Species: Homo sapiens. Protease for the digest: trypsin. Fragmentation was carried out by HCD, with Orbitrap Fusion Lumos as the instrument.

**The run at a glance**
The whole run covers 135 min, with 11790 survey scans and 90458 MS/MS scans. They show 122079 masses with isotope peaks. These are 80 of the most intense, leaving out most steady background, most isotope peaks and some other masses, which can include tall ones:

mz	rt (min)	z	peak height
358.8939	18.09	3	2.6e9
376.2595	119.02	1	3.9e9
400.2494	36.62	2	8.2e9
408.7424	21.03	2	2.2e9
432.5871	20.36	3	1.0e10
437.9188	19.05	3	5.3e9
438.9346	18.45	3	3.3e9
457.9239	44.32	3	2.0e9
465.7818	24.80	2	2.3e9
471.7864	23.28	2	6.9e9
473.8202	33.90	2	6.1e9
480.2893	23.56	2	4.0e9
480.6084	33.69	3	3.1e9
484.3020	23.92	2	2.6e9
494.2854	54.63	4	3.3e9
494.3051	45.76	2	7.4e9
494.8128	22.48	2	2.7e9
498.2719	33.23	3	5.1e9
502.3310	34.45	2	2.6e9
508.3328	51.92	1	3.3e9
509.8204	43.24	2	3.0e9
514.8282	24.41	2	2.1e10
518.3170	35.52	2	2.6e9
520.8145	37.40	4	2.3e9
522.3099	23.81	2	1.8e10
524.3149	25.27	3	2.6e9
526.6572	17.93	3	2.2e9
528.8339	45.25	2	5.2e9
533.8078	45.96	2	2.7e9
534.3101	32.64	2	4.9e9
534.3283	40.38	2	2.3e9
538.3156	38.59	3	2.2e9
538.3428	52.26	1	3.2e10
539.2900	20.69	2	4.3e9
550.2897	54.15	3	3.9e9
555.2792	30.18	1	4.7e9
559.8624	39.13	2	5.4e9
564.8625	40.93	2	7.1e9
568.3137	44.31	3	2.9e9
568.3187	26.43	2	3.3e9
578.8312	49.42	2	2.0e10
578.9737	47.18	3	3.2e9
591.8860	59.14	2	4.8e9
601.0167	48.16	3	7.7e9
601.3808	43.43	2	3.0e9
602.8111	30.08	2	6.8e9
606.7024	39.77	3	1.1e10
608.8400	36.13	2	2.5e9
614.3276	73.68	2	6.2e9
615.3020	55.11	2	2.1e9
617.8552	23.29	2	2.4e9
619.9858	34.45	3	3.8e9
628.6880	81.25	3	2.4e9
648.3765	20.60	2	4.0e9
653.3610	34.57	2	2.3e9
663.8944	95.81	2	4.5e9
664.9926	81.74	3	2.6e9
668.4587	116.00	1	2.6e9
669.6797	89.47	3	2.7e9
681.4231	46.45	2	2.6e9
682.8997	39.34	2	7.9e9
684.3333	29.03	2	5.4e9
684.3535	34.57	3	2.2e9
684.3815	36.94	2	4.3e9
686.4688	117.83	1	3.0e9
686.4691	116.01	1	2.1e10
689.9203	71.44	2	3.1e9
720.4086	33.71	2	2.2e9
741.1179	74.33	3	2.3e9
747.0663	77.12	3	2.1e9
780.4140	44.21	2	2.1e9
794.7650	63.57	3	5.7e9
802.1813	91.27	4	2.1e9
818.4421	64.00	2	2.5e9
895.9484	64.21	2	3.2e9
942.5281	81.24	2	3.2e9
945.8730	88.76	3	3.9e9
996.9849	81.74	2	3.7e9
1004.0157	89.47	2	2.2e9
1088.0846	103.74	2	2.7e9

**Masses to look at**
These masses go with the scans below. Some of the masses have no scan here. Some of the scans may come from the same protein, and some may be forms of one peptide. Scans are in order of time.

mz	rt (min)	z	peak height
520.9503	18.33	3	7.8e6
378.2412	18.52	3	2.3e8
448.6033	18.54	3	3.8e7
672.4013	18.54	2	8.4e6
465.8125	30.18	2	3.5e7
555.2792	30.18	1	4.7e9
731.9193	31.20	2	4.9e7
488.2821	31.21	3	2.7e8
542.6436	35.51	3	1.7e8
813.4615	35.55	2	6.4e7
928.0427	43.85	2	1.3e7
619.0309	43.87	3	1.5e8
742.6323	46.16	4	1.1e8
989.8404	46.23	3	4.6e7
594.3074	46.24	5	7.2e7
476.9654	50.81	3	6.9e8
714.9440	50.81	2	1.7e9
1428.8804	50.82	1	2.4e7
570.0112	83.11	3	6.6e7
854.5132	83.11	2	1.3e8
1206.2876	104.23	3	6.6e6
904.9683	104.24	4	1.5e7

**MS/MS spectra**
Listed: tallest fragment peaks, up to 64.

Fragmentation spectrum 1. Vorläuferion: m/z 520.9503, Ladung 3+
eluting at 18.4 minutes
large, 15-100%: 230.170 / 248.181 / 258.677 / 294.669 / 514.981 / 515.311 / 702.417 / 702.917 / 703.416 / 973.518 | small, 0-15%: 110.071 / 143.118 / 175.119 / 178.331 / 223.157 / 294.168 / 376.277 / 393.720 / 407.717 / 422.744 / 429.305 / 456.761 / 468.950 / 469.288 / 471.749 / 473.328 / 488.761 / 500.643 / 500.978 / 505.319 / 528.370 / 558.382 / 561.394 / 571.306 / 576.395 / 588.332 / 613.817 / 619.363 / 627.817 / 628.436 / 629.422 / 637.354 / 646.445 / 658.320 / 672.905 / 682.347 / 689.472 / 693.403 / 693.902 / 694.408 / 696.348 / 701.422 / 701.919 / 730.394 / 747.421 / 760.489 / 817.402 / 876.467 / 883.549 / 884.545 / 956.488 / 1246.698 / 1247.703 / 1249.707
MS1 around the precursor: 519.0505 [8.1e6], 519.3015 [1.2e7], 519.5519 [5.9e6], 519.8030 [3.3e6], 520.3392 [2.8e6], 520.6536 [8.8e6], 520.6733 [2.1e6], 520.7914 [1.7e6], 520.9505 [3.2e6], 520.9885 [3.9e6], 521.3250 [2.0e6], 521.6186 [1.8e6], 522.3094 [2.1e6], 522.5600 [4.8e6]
Peaks accounted for:
* 376.277 = y1
* 505.319 = y2
* 619.363 = y3
* 747.421 = y4
* 876.467 = y5
* 973.518 = y6
* 588.332 = b3
* 294.669 = b3++
* 407.717 = b5++
* 471.749 = b6++
* 730.394 = y4-NH3
* 956.488 = y6-NH3
* 571.306 = b3-NH3
* 230.170 = tag ion
ID: (+229.16)-RSDPEQNEK(+229.16)
Reliability: 99%
Protein: ATPase family AAA domain-containing protein 2 (ATAD2, Q6PL18)

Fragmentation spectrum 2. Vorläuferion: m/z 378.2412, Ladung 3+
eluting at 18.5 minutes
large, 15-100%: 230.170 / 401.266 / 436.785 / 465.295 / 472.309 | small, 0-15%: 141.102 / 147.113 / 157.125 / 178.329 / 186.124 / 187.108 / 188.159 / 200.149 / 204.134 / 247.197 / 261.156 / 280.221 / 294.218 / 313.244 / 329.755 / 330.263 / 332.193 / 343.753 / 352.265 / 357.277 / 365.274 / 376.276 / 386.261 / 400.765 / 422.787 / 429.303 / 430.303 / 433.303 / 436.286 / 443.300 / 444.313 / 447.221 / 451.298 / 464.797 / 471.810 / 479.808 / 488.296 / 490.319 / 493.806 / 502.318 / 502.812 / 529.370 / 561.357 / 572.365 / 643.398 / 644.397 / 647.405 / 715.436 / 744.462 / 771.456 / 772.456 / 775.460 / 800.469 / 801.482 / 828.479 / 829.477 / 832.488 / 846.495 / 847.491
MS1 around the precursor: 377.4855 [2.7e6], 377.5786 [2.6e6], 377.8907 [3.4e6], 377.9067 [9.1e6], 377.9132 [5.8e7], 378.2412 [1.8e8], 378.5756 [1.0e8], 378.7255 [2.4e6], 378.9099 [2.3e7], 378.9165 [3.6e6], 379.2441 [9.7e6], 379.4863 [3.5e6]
Peaks accounted for:
* 376.276 = y1
* 433.303 = y2
* 490.319 = y3
* 561.357 = y4
* 775.460 = y6
* 572.365 = b3
* 643.398 = b4
* 472.309 = y3-H2O
* 230.170 = tag ion
ID: K(+229.16)VDAGGK(+229.16)
Reliability: 75%
Protein: Large ribosomal subunit protein eL6 (RPL6, Q02878), if the peptide is right

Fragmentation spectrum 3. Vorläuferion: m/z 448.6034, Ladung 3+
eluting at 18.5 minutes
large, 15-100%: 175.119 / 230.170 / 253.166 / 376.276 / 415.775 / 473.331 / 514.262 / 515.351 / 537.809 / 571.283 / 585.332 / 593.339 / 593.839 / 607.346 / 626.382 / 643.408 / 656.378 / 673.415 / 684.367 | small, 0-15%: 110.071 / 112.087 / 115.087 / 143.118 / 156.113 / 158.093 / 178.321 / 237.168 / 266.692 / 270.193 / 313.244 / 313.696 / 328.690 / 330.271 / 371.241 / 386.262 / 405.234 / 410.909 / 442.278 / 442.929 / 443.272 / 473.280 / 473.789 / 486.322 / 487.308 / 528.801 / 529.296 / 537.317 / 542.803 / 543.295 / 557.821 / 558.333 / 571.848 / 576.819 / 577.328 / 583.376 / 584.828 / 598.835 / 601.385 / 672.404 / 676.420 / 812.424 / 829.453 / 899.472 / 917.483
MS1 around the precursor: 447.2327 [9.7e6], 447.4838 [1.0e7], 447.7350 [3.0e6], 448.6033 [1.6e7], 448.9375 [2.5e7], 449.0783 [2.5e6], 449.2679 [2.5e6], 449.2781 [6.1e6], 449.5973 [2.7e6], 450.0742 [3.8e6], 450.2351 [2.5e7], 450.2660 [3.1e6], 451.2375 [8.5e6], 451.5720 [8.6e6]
Peaks accounted for:
* 175.119 = y1
* 266.692 = y2++
* 415.775 = y5++
* 537.809 = y7++
* 410.909 = y8+++
* 270.193 = b2
* 514.262 = b4
* 571.283 = b5
* 684.367 = b6
* 812.424 = b7
* 158.093 = y1-NH3
* 515.351 = y2-NH3
* 643.408 = y3-NH3
* 528.801 = y7-H2O++
* 529.296 = y7-NH3++
* 607.346 = y8-NH3++
* 253.166 = b2-NH3
* 371.241 = a3
* 656.378 = a6
* 442.929 = precursor-NH3+++
* 672.404 = precursor++
* 486.322 = int. QK(+229.16)
* 112.087 = Imm-R-NH3
* 230.170 = tag ion
ID: LREDGIQK(+229.16)R
Reliability: 99%
Protein: AH receptor-interacting protein (AIP, O00170)

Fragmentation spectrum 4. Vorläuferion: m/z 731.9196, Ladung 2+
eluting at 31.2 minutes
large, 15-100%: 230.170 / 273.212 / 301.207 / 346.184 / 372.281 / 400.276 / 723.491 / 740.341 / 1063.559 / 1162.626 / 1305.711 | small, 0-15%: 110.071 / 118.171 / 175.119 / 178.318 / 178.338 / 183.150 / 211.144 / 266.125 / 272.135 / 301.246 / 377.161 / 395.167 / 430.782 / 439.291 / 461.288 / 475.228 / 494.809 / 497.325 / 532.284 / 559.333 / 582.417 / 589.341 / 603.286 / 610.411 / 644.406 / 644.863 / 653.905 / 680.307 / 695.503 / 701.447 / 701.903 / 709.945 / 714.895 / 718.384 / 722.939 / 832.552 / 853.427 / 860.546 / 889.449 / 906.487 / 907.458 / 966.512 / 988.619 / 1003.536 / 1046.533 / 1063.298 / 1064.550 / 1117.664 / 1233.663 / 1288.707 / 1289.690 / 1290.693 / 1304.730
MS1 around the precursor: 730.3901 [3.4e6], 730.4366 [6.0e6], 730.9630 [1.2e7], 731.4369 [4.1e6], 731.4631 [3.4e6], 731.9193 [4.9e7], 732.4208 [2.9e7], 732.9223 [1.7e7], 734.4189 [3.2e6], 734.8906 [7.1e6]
Peaks accounted for:
* 175.119 = y1
* 346.184 = y3
* 475.228 = y4
* 603.286 = y5
* 740.341 = y6
* 853.427 = y7
* 966.512 = y8
* 1063.559 = y9
* 532.284 = y9++
* 1162.626 = y10
* 301.207 = b1
* 400.276 = b2
* 497.325 = b3
* 610.411 = b4
* 723.491 = b5
* 860.546 = b6
* 430.782 = b6++
* 988.619 = b7
* 494.809 = b7++
* 1117.664 = b8
* 559.333 = b8++
* 1288.707 = b10
* 644.863 = b10++
* 272.135 = y2-NH3
* 1046.533 = y9-NH3
* 273.212 = a1
* 372.281 = a2
* 582.417 = a4
* 695.503 = a5
* 183.150 = int. PL-CO
* 211.144 = int. PL
* 266.125 = int. HQ
* 395.167 = int. HQE
* 461.288 = int. PLIH
* 589.341 = int. PLIHQ
* 718.384 = int. PLIHQE
* 110.071 = Imm-H
* 230.170 = tag ion
ID: (+229.16)-AVPLIHQEGNR
Reliability: 99%
Protein: AH receptor-interacting protein (AIP, O00170)

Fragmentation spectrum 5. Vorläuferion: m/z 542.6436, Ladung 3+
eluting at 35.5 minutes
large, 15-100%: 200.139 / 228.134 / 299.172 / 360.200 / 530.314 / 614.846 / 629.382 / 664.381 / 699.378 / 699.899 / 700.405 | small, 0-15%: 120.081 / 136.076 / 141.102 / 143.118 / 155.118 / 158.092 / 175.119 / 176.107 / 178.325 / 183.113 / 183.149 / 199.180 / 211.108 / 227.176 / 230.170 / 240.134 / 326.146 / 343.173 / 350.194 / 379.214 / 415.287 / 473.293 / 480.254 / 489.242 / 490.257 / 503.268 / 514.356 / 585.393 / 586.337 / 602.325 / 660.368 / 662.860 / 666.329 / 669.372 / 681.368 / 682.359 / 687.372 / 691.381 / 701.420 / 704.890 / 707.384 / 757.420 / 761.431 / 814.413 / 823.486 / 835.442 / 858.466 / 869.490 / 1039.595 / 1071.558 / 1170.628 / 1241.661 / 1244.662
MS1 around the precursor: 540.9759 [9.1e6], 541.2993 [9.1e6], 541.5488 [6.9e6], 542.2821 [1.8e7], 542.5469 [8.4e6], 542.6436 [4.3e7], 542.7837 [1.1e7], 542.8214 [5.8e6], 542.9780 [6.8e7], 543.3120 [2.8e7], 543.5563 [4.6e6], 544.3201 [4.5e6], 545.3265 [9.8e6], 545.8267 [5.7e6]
Peaks accounted for:
* 175.119 = y1
* 360.200 = y3
* 489.242 = y4
* 602.325 = y5
* 699.378 = y6
* 350.194 = y6++
* 814.413 = y7
* 586.337 = y8++
* 614.846 = y9++
* 664.381 = y10++
* 699.899 = y11++
* 228.134 = b2
* 299.172 = b3
* 158.092 = y1-NH3
* 343.173 = y3-NH3
* 681.368 = y6-H2O
* 682.359 = y6-NH3
* 691.381 = y11-NH3++
* 211.108 = b2-NH3
* 200.139 = a2
* 415.287 = int. GK(+229.16)
* 473.293 = int. K(+229.16)D
* 514.356 = int. VGK(+229.16)
* 530.314 = int. GK(+229.16)D
* 585.393 = int. AVGK(+229.16)
* 629.382 = int. VGK(+229.16)D
* 230.170 = tag ion
* 700.405 = y11++ 13C
ID: NIAVGK(+229.16)DPLEGQR
Reliability: 99%
Protein: AH receptor-interacting protein (AIP, O00170)

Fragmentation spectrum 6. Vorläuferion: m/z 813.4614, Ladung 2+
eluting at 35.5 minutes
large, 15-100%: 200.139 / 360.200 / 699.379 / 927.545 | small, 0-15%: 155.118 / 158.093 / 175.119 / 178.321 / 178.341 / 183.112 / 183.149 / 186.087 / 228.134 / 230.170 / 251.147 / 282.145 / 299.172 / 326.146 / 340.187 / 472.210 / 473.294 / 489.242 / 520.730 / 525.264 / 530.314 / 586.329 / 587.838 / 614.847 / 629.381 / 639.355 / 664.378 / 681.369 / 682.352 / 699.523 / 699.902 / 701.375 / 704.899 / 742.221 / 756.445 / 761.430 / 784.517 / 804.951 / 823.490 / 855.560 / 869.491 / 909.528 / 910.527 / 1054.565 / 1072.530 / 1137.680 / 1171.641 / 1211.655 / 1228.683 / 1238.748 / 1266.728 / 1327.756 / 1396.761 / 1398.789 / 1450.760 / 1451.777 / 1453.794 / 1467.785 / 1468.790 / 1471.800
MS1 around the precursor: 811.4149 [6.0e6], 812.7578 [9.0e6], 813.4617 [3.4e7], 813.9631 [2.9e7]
Same neutral mass as scan 5, at another charge and at about the same time. Shared peaks include scan 5's y1, y3, y4, y6, y8++, y9++, y10++ and y11++.
Peaks accounted for:
* 175.119 = y1
* 360.200 = y3
* 489.242 = y4
* 699.379 = y6
* 586.329 = y8++
* 1228.683 = y9
* 614.847 = y9++
* 1327.756 = y10
* 664.378 = y10++
* 1398.789 = y11
* 699.902 = y11++
* 756.445 = y12++
* 228.134 = b2
* 299.172 = b3
* 927.545 = b7
* 1137.680 = b9
* 1266.728 = b10
* 158.093 = y1-NH3
* 472.210 = y4-NH3
* 681.369 = y6-H2O
* 682.352 = y6-NH3
* 1211.655 = y9-NH3
* 282.145 = b3-NH3
* 909.528 = b7-H2O
* 910.527 = b7-NH3
* 200.139 = a2
* 804.951 = precursor-NH3++
* 186.087 = int. GQ
* 340.187 = int. PLE
* 473.294 = int. K(+229.16)D
* 525.264 = int. PLEGQ
* 530.314 = int. GK(+229.16)D
* 629.381 = int. VGK(+229.16)D
* 230.170 = tag ion
ID: NIAVGK(+229.16)DPLEGQR
Reliability: 99%
Protein: AH receptor-interacting protein (AIP, O00170)

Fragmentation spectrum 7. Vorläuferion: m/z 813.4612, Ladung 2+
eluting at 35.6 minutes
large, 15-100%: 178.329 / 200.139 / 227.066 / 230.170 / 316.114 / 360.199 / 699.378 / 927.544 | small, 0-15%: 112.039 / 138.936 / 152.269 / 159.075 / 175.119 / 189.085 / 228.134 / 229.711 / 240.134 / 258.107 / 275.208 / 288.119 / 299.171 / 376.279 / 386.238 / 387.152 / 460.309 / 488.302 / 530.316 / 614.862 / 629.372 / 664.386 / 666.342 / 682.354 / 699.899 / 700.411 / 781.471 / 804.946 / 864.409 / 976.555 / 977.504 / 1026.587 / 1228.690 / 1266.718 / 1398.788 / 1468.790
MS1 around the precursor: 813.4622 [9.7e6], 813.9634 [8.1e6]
The same precursor as scan 6 and at about the same time. Recurring here: scan 6's b10, y1, y3, y6, y9, y10++, y11 and y11++.
Peaks accounted for:
* 175.119 = y1
* 360.199 = y3
* 699.378 = y6
* 1228.690 = y9
* 664.386 = y10++
* 1398.788 = y11
* 699.899 = y11++
* 228.134 = b2
* 299.171 = b3
* 927.544 = b7
* 1266.718 = b10
* 682.354 = y6-NH3
* 200.139 = a2
* 804.946 = precursor-NH3++
* 530.316 = int. GK(+229.16)D
* 230.170 = tag ion
ID: NIAVGK(+229.16)DPLEGQR
Reliability: 99%
Protein: AH receptor-interacting protein (AIP, O00170)

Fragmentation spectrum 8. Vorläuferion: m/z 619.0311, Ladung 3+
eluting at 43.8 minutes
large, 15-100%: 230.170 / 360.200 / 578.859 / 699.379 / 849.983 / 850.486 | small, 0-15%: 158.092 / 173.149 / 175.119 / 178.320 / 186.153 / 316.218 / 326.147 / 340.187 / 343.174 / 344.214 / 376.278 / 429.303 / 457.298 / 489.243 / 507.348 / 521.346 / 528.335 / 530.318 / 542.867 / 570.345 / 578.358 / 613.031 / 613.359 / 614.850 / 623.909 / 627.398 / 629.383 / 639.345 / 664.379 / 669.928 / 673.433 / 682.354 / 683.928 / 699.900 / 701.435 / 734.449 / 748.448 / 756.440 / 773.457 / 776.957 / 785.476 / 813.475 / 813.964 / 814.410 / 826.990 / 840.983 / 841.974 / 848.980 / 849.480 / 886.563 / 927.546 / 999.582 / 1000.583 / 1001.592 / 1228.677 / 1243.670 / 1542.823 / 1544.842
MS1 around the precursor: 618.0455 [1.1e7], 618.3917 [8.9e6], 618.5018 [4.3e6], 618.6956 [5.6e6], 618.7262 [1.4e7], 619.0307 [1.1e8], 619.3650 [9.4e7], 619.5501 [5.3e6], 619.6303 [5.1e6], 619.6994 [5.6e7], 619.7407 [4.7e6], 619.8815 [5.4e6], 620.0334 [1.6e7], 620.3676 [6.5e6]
Compared with scan 5, this peptide measures about 229.16 Da heavier. Shared peaks include scan 5's y1, y3, y4, y6, y7, y9++, y10++ and y11++. Moved by the same mass: that scan's b2 to 457.298, b3 to 528.335.
Peaks accounted for:
* 175.119 = y1
* 360.200 = y3
* 489.243 = y4
* 699.379 = y6
* 814.410 = y7
* 1228.677 = y9
* 614.850 = y9++
* 664.379 = y10++
* 699.900 = y11++
* 756.440 = y12++
* 344.214 = b1
* 457.298 = b2
* 528.335 = b3
* 627.398 = b4
* 521.346 = b6++
* 578.859 = b7++
* 683.928 = b9++
* 748.448 = b10++
* 776.957 = b11++
* 840.983 = b12++
* 158.092 = y1-NH3
* 343.174 = y3-NH3
* 682.354 = y6-NH3
* 570.345 = b7-NH3++
* 316.218 = a1
* 429.303 = a2
* 613.031 = precursor-H2O+++
* 613.359 = precursor-NH3+++
* 340.187 = int. PLE
* 530.318 = int. GK(+229.16)D
* 629.383 = int. VGK(+229.16)D
* 230.170 = tag ion
ID: (+229.16)-NIAVGK(+229.16)DPLEGQR
Reliability: 99%
Protein: AH receptor-interacting protein (AIP, O00170)

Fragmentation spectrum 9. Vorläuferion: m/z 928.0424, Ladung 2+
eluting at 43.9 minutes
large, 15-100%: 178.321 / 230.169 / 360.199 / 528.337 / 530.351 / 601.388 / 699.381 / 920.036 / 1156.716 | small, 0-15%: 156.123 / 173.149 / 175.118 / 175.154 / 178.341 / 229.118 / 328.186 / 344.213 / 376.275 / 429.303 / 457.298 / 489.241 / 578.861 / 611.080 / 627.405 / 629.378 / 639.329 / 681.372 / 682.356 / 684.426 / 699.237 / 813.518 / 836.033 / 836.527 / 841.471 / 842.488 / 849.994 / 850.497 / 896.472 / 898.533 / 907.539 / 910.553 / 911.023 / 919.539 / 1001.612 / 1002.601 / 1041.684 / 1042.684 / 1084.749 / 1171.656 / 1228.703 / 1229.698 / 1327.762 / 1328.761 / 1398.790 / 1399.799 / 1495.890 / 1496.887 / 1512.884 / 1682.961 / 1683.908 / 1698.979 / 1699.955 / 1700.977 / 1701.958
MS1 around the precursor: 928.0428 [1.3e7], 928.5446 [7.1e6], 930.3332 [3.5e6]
The same neutral mass as scan 8, at another charge and at about the same time. Recurring here: scan 8's b2, b3, b4, b7++, y1, y3, y4 and y6.
Peaks accounted for:
* 175.118 = y1
* 360.199 = y3
* 489.241 = y4
* 699.381 = y6
* 1171.656 = y8
* 1327.762 = y10
* 1398.790 = y11
* 344.213 = b1
* 457.298 = b2
* 528.337 = b3
* 627.405 = b4
* 684.426 = b5
* 1041.684 = b6
* 1156.716 = b7
* 578.861 = b7++
* 1495.890 = b10
* 681.372 = y6-H2O
* 682.356 = y6-NH3
* 429.303 = a2
* 919.539 = precursor-NH3++
* 230.169 = tag ion
* 1328.761 = y10 13C
* 1399.799 = y11 13C
* 1496.887 = b10 13C
ID: (+229.16)-NIAVGK(+229.16)DPLEGQR
Reliability: 99%
Protein: AH receptor-interacting protein (AIP, O00170)

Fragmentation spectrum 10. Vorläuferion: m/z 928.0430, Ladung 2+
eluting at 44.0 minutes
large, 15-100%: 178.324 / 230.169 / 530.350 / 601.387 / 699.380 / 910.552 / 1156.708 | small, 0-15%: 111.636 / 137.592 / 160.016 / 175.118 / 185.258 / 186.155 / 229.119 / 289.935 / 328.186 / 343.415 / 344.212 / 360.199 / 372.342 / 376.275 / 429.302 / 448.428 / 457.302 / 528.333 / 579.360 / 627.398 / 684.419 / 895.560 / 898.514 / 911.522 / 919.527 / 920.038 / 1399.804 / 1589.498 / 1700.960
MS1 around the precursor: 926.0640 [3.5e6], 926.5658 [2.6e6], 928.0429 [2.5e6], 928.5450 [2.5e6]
The same neutral mass as scan 8, at another charge and at about the same time. The peaks in common include that scan's b1, b2, b3, b4, y1, y3 and y6.
Peaks accounted for:
* 175.118 = y1
* 360.199 = y3
* 699.380 = y6
* 344.212 = b1
* 457.302 = b2
* 528.333 = b3
* 627.398 = b4
* 684.419 = b5
* 1156.708 = b7
* 429.302 = a2
* 919.527 = precursor-NH3++
* 230.169 = tag ion
ID: (+229.16)-NIAVGK(+229.16)DPLEGQR
Reliability: 99%
Protein: AH receptor-interacting protein (AIP, O00170)

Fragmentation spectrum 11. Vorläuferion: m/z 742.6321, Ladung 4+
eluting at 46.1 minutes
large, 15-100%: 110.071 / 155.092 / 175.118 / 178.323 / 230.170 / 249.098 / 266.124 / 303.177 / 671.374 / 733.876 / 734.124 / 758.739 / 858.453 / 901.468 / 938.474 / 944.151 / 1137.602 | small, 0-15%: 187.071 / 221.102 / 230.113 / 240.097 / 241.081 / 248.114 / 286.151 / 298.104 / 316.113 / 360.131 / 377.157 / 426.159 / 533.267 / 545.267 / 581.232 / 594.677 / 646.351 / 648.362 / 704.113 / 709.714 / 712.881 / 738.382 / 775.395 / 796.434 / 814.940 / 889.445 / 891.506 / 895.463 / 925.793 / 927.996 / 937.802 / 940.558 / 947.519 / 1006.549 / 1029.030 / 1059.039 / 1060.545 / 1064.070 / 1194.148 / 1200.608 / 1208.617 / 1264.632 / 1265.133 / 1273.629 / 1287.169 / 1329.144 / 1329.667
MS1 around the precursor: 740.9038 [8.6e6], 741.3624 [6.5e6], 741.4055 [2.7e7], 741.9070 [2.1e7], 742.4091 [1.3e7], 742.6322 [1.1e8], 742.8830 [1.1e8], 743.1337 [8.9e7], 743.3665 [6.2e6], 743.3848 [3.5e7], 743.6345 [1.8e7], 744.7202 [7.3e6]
Peaks accounted for:
* 175.118 = y1
* 303.177 = y2
* 533.267 = y4
* 646.351 = y5
* 775.395 = y6
* 648.362 = y8++
* 712.881 = y9++
* 891.506 = y10++
* 594.677 = y10+++
* 1006.549 = y12++
* 671.374 = y12+++
* 1064.070 = y13++
* 709.714 = y13+++
* 1137.602 = y14++
* 758.739 = y14+++
* 1194.148 = y15++
* 796.434 = y15+++
* 1287.169 = y17++
* 858.453 = y17+++
* 901.468 = y18+++
* 944.151 = y19+++
* 266.124 = b2
* 581.232 = b5
* 286.151 = y2-NH3
* 947.519 = y11-NH3++
* 248.114 = b2-H2O
* 249.098 = b2-NH3
* 377.157 = b3-H2O
* 738.382 = precursor-NH3++++
* 187.071 = int. EG
* 298.104 = int. EGE-H2O
* 316.113 = int. EGE
* 110.071 = Imm-H
* 230.170 = tag ion
ID: HQEGEIFDTEK(+229.16)EK(+229.16)YEITEQR
Reliability: 99%
Protein: Large ribosomal subunit protein eL6 (RPL6, Q02878)

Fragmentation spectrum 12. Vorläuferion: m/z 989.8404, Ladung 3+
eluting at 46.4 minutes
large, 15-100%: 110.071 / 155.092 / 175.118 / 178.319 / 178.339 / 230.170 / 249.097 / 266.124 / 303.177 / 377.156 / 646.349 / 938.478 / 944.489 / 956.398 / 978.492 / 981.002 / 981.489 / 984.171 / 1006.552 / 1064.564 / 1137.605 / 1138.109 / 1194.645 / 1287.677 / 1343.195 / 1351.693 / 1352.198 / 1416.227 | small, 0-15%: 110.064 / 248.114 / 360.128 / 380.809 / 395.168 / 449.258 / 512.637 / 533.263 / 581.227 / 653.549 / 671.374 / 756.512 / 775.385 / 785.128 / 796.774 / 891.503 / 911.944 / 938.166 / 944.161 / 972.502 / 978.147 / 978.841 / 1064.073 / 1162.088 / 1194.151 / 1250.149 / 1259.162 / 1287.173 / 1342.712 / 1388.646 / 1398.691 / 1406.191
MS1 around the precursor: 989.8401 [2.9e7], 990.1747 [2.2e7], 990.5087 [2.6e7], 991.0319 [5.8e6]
Same neutral mass as scan 11, in a different charge state and at about the same time. The peaks in common include scan 11's y5, y6, y10++, y12++, y13++, y14++, y15++ and y17++.
Peaks accounted for:
* 175.118 = y1
* 303.177 = y2
* 533.263 = y4
* 646.349 = y5
* 775.385 = y6
* 891.503 = y10++
* 1006.552 = y12++
* 1064.073 = y13++
* 1137.605 = y14++
* 1194.151 = y15++
* 1287.173 = y17++
* 1351.693 = y18++
* 266.124 = b2
* 395.168 = b3
* 581.227 = b5
* 956.398 = b8
* 1250.149 = y16-NH3++
* 1342.712 = y18-H2O++
* 1343.195 = y18-NH3++
* 248.114 = b2-H2O
* 249.097 = b2-NH3
* 377.156 = b3-H2O
* 984.171 = precursor-NH3+++
* 110.071 = Imm-H
* 230.170 = tag ion
* 1138.109 = y14++ 13C
* 1194.645 = y15++ 13C
ID: HQEGEIFDTEK(+229.16)EK(+229.16)YEITEQR
Reliability: 99%
Protein: Large ribosomal subunit protein eL6 (RPL6, Q02878)

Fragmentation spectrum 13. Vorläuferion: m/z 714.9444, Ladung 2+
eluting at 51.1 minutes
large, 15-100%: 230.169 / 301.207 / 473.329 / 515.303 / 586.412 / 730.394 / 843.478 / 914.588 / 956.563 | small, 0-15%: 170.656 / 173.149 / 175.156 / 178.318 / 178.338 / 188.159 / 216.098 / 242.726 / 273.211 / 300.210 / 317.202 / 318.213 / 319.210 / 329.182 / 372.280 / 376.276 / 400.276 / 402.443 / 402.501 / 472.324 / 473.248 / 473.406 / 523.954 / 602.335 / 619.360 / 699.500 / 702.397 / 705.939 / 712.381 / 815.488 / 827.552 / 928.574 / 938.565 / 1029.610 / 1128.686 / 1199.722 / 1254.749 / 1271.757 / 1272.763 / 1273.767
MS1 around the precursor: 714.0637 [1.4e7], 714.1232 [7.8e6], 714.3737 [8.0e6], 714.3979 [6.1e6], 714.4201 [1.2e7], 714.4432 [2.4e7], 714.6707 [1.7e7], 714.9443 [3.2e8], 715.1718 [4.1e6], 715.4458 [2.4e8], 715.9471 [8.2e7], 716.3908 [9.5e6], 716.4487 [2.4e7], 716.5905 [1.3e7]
Peaks accounted for:
* 376.276 = y1
* 473.329 = y2
* 586.412 = y3
* 699.500 = y4
* 827.552 = y5
* 914.588 = y6
* 1029.610 = y7
* 1128.686 = y8
* 301.207 = b1
* 400.276 = b2
* 515.303 = b3
* 602.335 = b4
* 730.394 = b5
* 843.478 = b6
* 956.563 = b7
* 712.381 = b5-H2O
* 273.211 = a1
* 372.280 = a2
* 702.397 = a5
* 815.488 = a6
* 705.939 = precursor-H2O++
* 216.098 = int. SQ
* 329.182 = int. SQI
* 230.169 = tag ion
ID: (+229.16)-AVDSQILPK(+229.16)
Reliability: 99%
Protein: Large ribosomal subunit protein eL6 (RPL6, Q02878)

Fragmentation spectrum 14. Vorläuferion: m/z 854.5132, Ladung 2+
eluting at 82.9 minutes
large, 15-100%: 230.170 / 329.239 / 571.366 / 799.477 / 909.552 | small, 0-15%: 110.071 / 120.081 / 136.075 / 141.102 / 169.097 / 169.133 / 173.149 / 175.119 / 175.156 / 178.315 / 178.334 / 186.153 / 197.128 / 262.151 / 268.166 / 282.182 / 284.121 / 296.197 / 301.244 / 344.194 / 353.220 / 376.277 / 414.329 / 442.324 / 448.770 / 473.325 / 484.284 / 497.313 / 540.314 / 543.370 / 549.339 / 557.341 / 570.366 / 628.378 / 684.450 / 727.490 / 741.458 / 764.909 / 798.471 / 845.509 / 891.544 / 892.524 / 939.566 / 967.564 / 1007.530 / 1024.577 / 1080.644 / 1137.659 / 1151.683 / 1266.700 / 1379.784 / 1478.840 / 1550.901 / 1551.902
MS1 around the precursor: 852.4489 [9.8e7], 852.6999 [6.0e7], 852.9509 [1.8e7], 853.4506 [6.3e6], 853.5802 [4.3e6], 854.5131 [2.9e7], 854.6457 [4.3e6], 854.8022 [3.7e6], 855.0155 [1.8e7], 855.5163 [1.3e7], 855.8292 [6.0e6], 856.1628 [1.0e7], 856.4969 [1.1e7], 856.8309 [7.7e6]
Peaks accounted for:
* 175.119 = y1
* 262.151 = y2
* 557.341 = y5
* 628.378 = y6
* 741.458 = y7
* 909.552 = y9
* 1024.577 = y10
* 1137.659 = y11
* 1266.700 = y12
* 1379.784 = y13
* 329.239 = b1
* 442.324 = b2
* 571.366 = b3
* 684.450 = b4
* 799.477 = b5
* 967.564 = b7
* 1080.644 = b8
* 1151.683 = b9
* 344.194 = y3-NH3
* 540.314 = y5-NH3
* 891.544 = y9-H2O
* 892.524 = y9-NH3
* 301.244 = a1
* 414.329 = a2
* 543.370 = a3
* 939.566 = a7
* 845.509 = precursor-H2O++
* 141.102 = int. PA-CO
* 169.097 = int. PA
* 169.133 = int. PV-CO
* 197.128 = int. PV
* 268.166 = int. APV
* 282.182 = int. PAL
* 296.197 = int. PVV
* 353.220 = int. PALA
* 549.339 = int. PALAPV
* 230.170 = tag ion
ID: (+229.16)-VLELDPALAPVVSR
Reliability: 99%
Protein: AH receptor-interacting protein (AIP, O00170)

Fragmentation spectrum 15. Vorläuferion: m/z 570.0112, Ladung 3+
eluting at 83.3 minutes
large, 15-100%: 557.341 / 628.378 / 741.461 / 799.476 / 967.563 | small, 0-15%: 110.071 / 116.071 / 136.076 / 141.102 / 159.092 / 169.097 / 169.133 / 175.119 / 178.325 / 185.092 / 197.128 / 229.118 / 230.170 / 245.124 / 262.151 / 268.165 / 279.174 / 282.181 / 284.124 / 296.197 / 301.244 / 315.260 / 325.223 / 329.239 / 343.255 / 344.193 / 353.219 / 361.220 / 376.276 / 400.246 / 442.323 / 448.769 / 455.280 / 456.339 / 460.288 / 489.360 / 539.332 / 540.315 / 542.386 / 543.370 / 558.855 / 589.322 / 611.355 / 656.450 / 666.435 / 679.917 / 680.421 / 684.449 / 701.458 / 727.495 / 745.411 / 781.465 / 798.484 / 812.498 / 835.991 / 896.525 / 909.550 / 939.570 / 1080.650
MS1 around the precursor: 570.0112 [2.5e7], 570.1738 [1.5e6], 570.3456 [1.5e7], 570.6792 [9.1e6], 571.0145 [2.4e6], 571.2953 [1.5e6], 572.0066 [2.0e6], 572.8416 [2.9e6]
The same neutral mass as scan 14, at another charge and at about the same time. Recurring here: that scan's b7, b8, y1, y2, y5, y6, y7 and y9.
Peaks accounted for:
* 175.119 = y1
* 262.151 = y2
* 361.220 = y3
* 460.288 = y4
* 557.341 = y5
* 279.174 = y5++
* 628.378 = y6
* 741.461 = y7
* 812.498 = y8
* 909.550 = y9
* 455.280 = y9++
* 329.239 = b1
* 442.323 = b2
* 684.449 = b4
* 799.476 = b5
* 896.525 = b6
* 967.563 = b7
* 1080.650 = b8
* 245.124 = y2-NH3
* 344.193 = y3-NH3
* 539.332 = y5-H2O
* 540.315 = y5-NH3
* 611.355 = y6-NH3
* 666.435 = b4-H2O
* 781.465 = b5-H2O
* 301.244 = a1
* 543.370 = a3
* 656.450 = a4
* 939.570 = a7
* 141.102 = int. PA-CO
* 169.097 = int. PA
* 169.133 = int. PV-CO
* 197.128 = int. PV
* 229.118 = int. LD
* 268.165 = int. APV
* 282.181 = int. PAL
* 284.124 = int. DPA
* 296.197 = int. PVV
* 353.219 = int. PALA
* 230.170 = tag ion
ID: (+229.16)-VLELDPALAPVVSR
Reliability: 99%
Protein: AH receptor-interacting protein (AIP, O00170)

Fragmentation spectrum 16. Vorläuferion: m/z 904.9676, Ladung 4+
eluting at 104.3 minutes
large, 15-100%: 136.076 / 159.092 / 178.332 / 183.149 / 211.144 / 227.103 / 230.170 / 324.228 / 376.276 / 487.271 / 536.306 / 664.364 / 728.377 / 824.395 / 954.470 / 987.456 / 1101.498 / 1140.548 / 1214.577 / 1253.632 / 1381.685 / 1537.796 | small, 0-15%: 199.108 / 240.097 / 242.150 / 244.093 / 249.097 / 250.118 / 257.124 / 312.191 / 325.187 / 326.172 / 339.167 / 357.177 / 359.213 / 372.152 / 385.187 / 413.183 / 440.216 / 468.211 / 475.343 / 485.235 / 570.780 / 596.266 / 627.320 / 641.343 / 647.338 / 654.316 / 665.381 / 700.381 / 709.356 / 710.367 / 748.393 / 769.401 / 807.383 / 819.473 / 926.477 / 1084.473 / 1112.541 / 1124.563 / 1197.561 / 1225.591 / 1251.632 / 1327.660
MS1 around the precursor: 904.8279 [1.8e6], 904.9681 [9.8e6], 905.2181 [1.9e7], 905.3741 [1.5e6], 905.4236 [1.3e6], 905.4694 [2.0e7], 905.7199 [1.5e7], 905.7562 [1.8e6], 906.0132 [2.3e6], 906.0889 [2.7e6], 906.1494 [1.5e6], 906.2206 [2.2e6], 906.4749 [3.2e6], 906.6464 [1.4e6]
Peaks accounted for:
* 376.276 = y1
* 536.306 = y2
* 664.364 = y3
* 824.395 = y4
* 987.456 = y5
* 1101.498 = y6
* 1214.577 = y7
* 1327.660 = y8
* 1537.796 = y10
* 769.401 = y10++
* 359.213 = b1
* 487.271 = b2
* 641.343 = b4
* 728.377 = b5
* 954.470 = b7
* 1140.548 = b8
* 1253.632 = b9
* 1381.685 = b10
* 647.338 = y3-NH3
* 1084.473 = y6-NH3
* 1197.561 = y7-NH3
* 710.367 = b5-H2O
* 700.381 = a5
* 926.477 = a7
* 183.149 = int. PL-CO
* 199.108 = int. TP
* 211.144 = int. PL
* 227.103 = int. PE
* 242.150 = int. IQ
* 244.093 = int. DQ
* 257.124 = int. QQ
* 312.191 = int. ITP
* 324.228 = int. PLL
* 339.167 = int. PGSP
* 357.177 = int. QLD
* 372.152 = int. DQQ
* 413.183 = int. PEW
* 485.235 = int. QLDQ
* 136.076 = Imm-Y
* 159.092 = Imm-W
* 230.170 = tag ion
ID: (+229.16)-EQPGSPEWIQLDQQITPLLLNYC(+57.02)QC(+57.02)K(+229.16)
Reliability: 99%
Protein: AH receptor-interacting protein (AIP, O00170)

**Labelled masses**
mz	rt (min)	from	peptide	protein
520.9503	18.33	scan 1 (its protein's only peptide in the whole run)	(+229.16)-RSDPEQNEK(+229.16)	ATAD2 (rests on one peptide)
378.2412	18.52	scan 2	K(+229.16)VDAGGK(+229.16) (uncertain)	RPL6, if the peptide is right
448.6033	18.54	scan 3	LREDGIQK(+229.16)R	AIP
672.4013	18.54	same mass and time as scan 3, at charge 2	LREDGIQK(+229.16)R	AIP
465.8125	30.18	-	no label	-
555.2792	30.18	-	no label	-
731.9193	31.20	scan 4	(+229.16)-AVPLIHQEGNR	AIP
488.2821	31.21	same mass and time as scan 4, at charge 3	(+229.16)-AVPLIHQEGNR	AIP
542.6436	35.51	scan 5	NIAVGK(+229.16)DPLEGQR	AIP
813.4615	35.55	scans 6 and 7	NIAVGK(+229.16)DPLEGQR	AIP
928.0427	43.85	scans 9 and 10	(+229.16)-NIAVGK(+229.16)DPLEGQR	AIP
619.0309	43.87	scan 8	(+229.16)-NIAVGK(+229.16)DPLEGQR	AIP
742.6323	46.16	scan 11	HQEGEIFDTEK(+229.16)EK(+229.16)YEITEQR	RPL6
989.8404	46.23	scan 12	HQEGEIFDTEK(+229.16)EK(+229.16)YEITEQR	RPL6
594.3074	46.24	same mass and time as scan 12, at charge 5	HQEGEIFDTEK(+229.16)EK(+229.16)YEITEQR	RPL6
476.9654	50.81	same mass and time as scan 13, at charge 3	(+229.16)-AVDSQILPK(+229.16)	RPL6
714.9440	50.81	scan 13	(+229.16)-AVDSQILPK(+229.16)	RPL6
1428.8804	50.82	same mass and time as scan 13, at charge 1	(+229.16)-AVDSQILPK(+229.16)	RPL6
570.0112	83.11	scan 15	(+229.16)-VLELDPALAPVVSR	AIP
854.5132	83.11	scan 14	(+229.16)-VLELDPALAPVVSR	AIP
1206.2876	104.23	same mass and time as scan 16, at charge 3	(+229.16)-EQPGSPEWIQLDQQITPLLLNYC(+57.02)QC(+57.02)K(+229.16)	AIP
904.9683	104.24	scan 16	(+229.16)-EQPGSPEWIQLDQQITPLLLNYC(+57.02)QC(+57.02)K(+229.16)	AIP

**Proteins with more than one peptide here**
- Scans 3, 4, 5, 6, 7, 8, 9, 10, 14, 15 and 16: 5 peptides of AH receptor-interacting protein (AIP, O00170). These scans cover residues 8-16, 107-119, 178-188, 216-241 and 291-304 of its 330 residues.
- Scans 11, 12 and 13: 2 peptides of Large ribosomal subunit protein eL6 (RPL6, Q02878). These scans cover residues 227-246 and 252-260 of its 288 residues. Scan 2 may belong here too.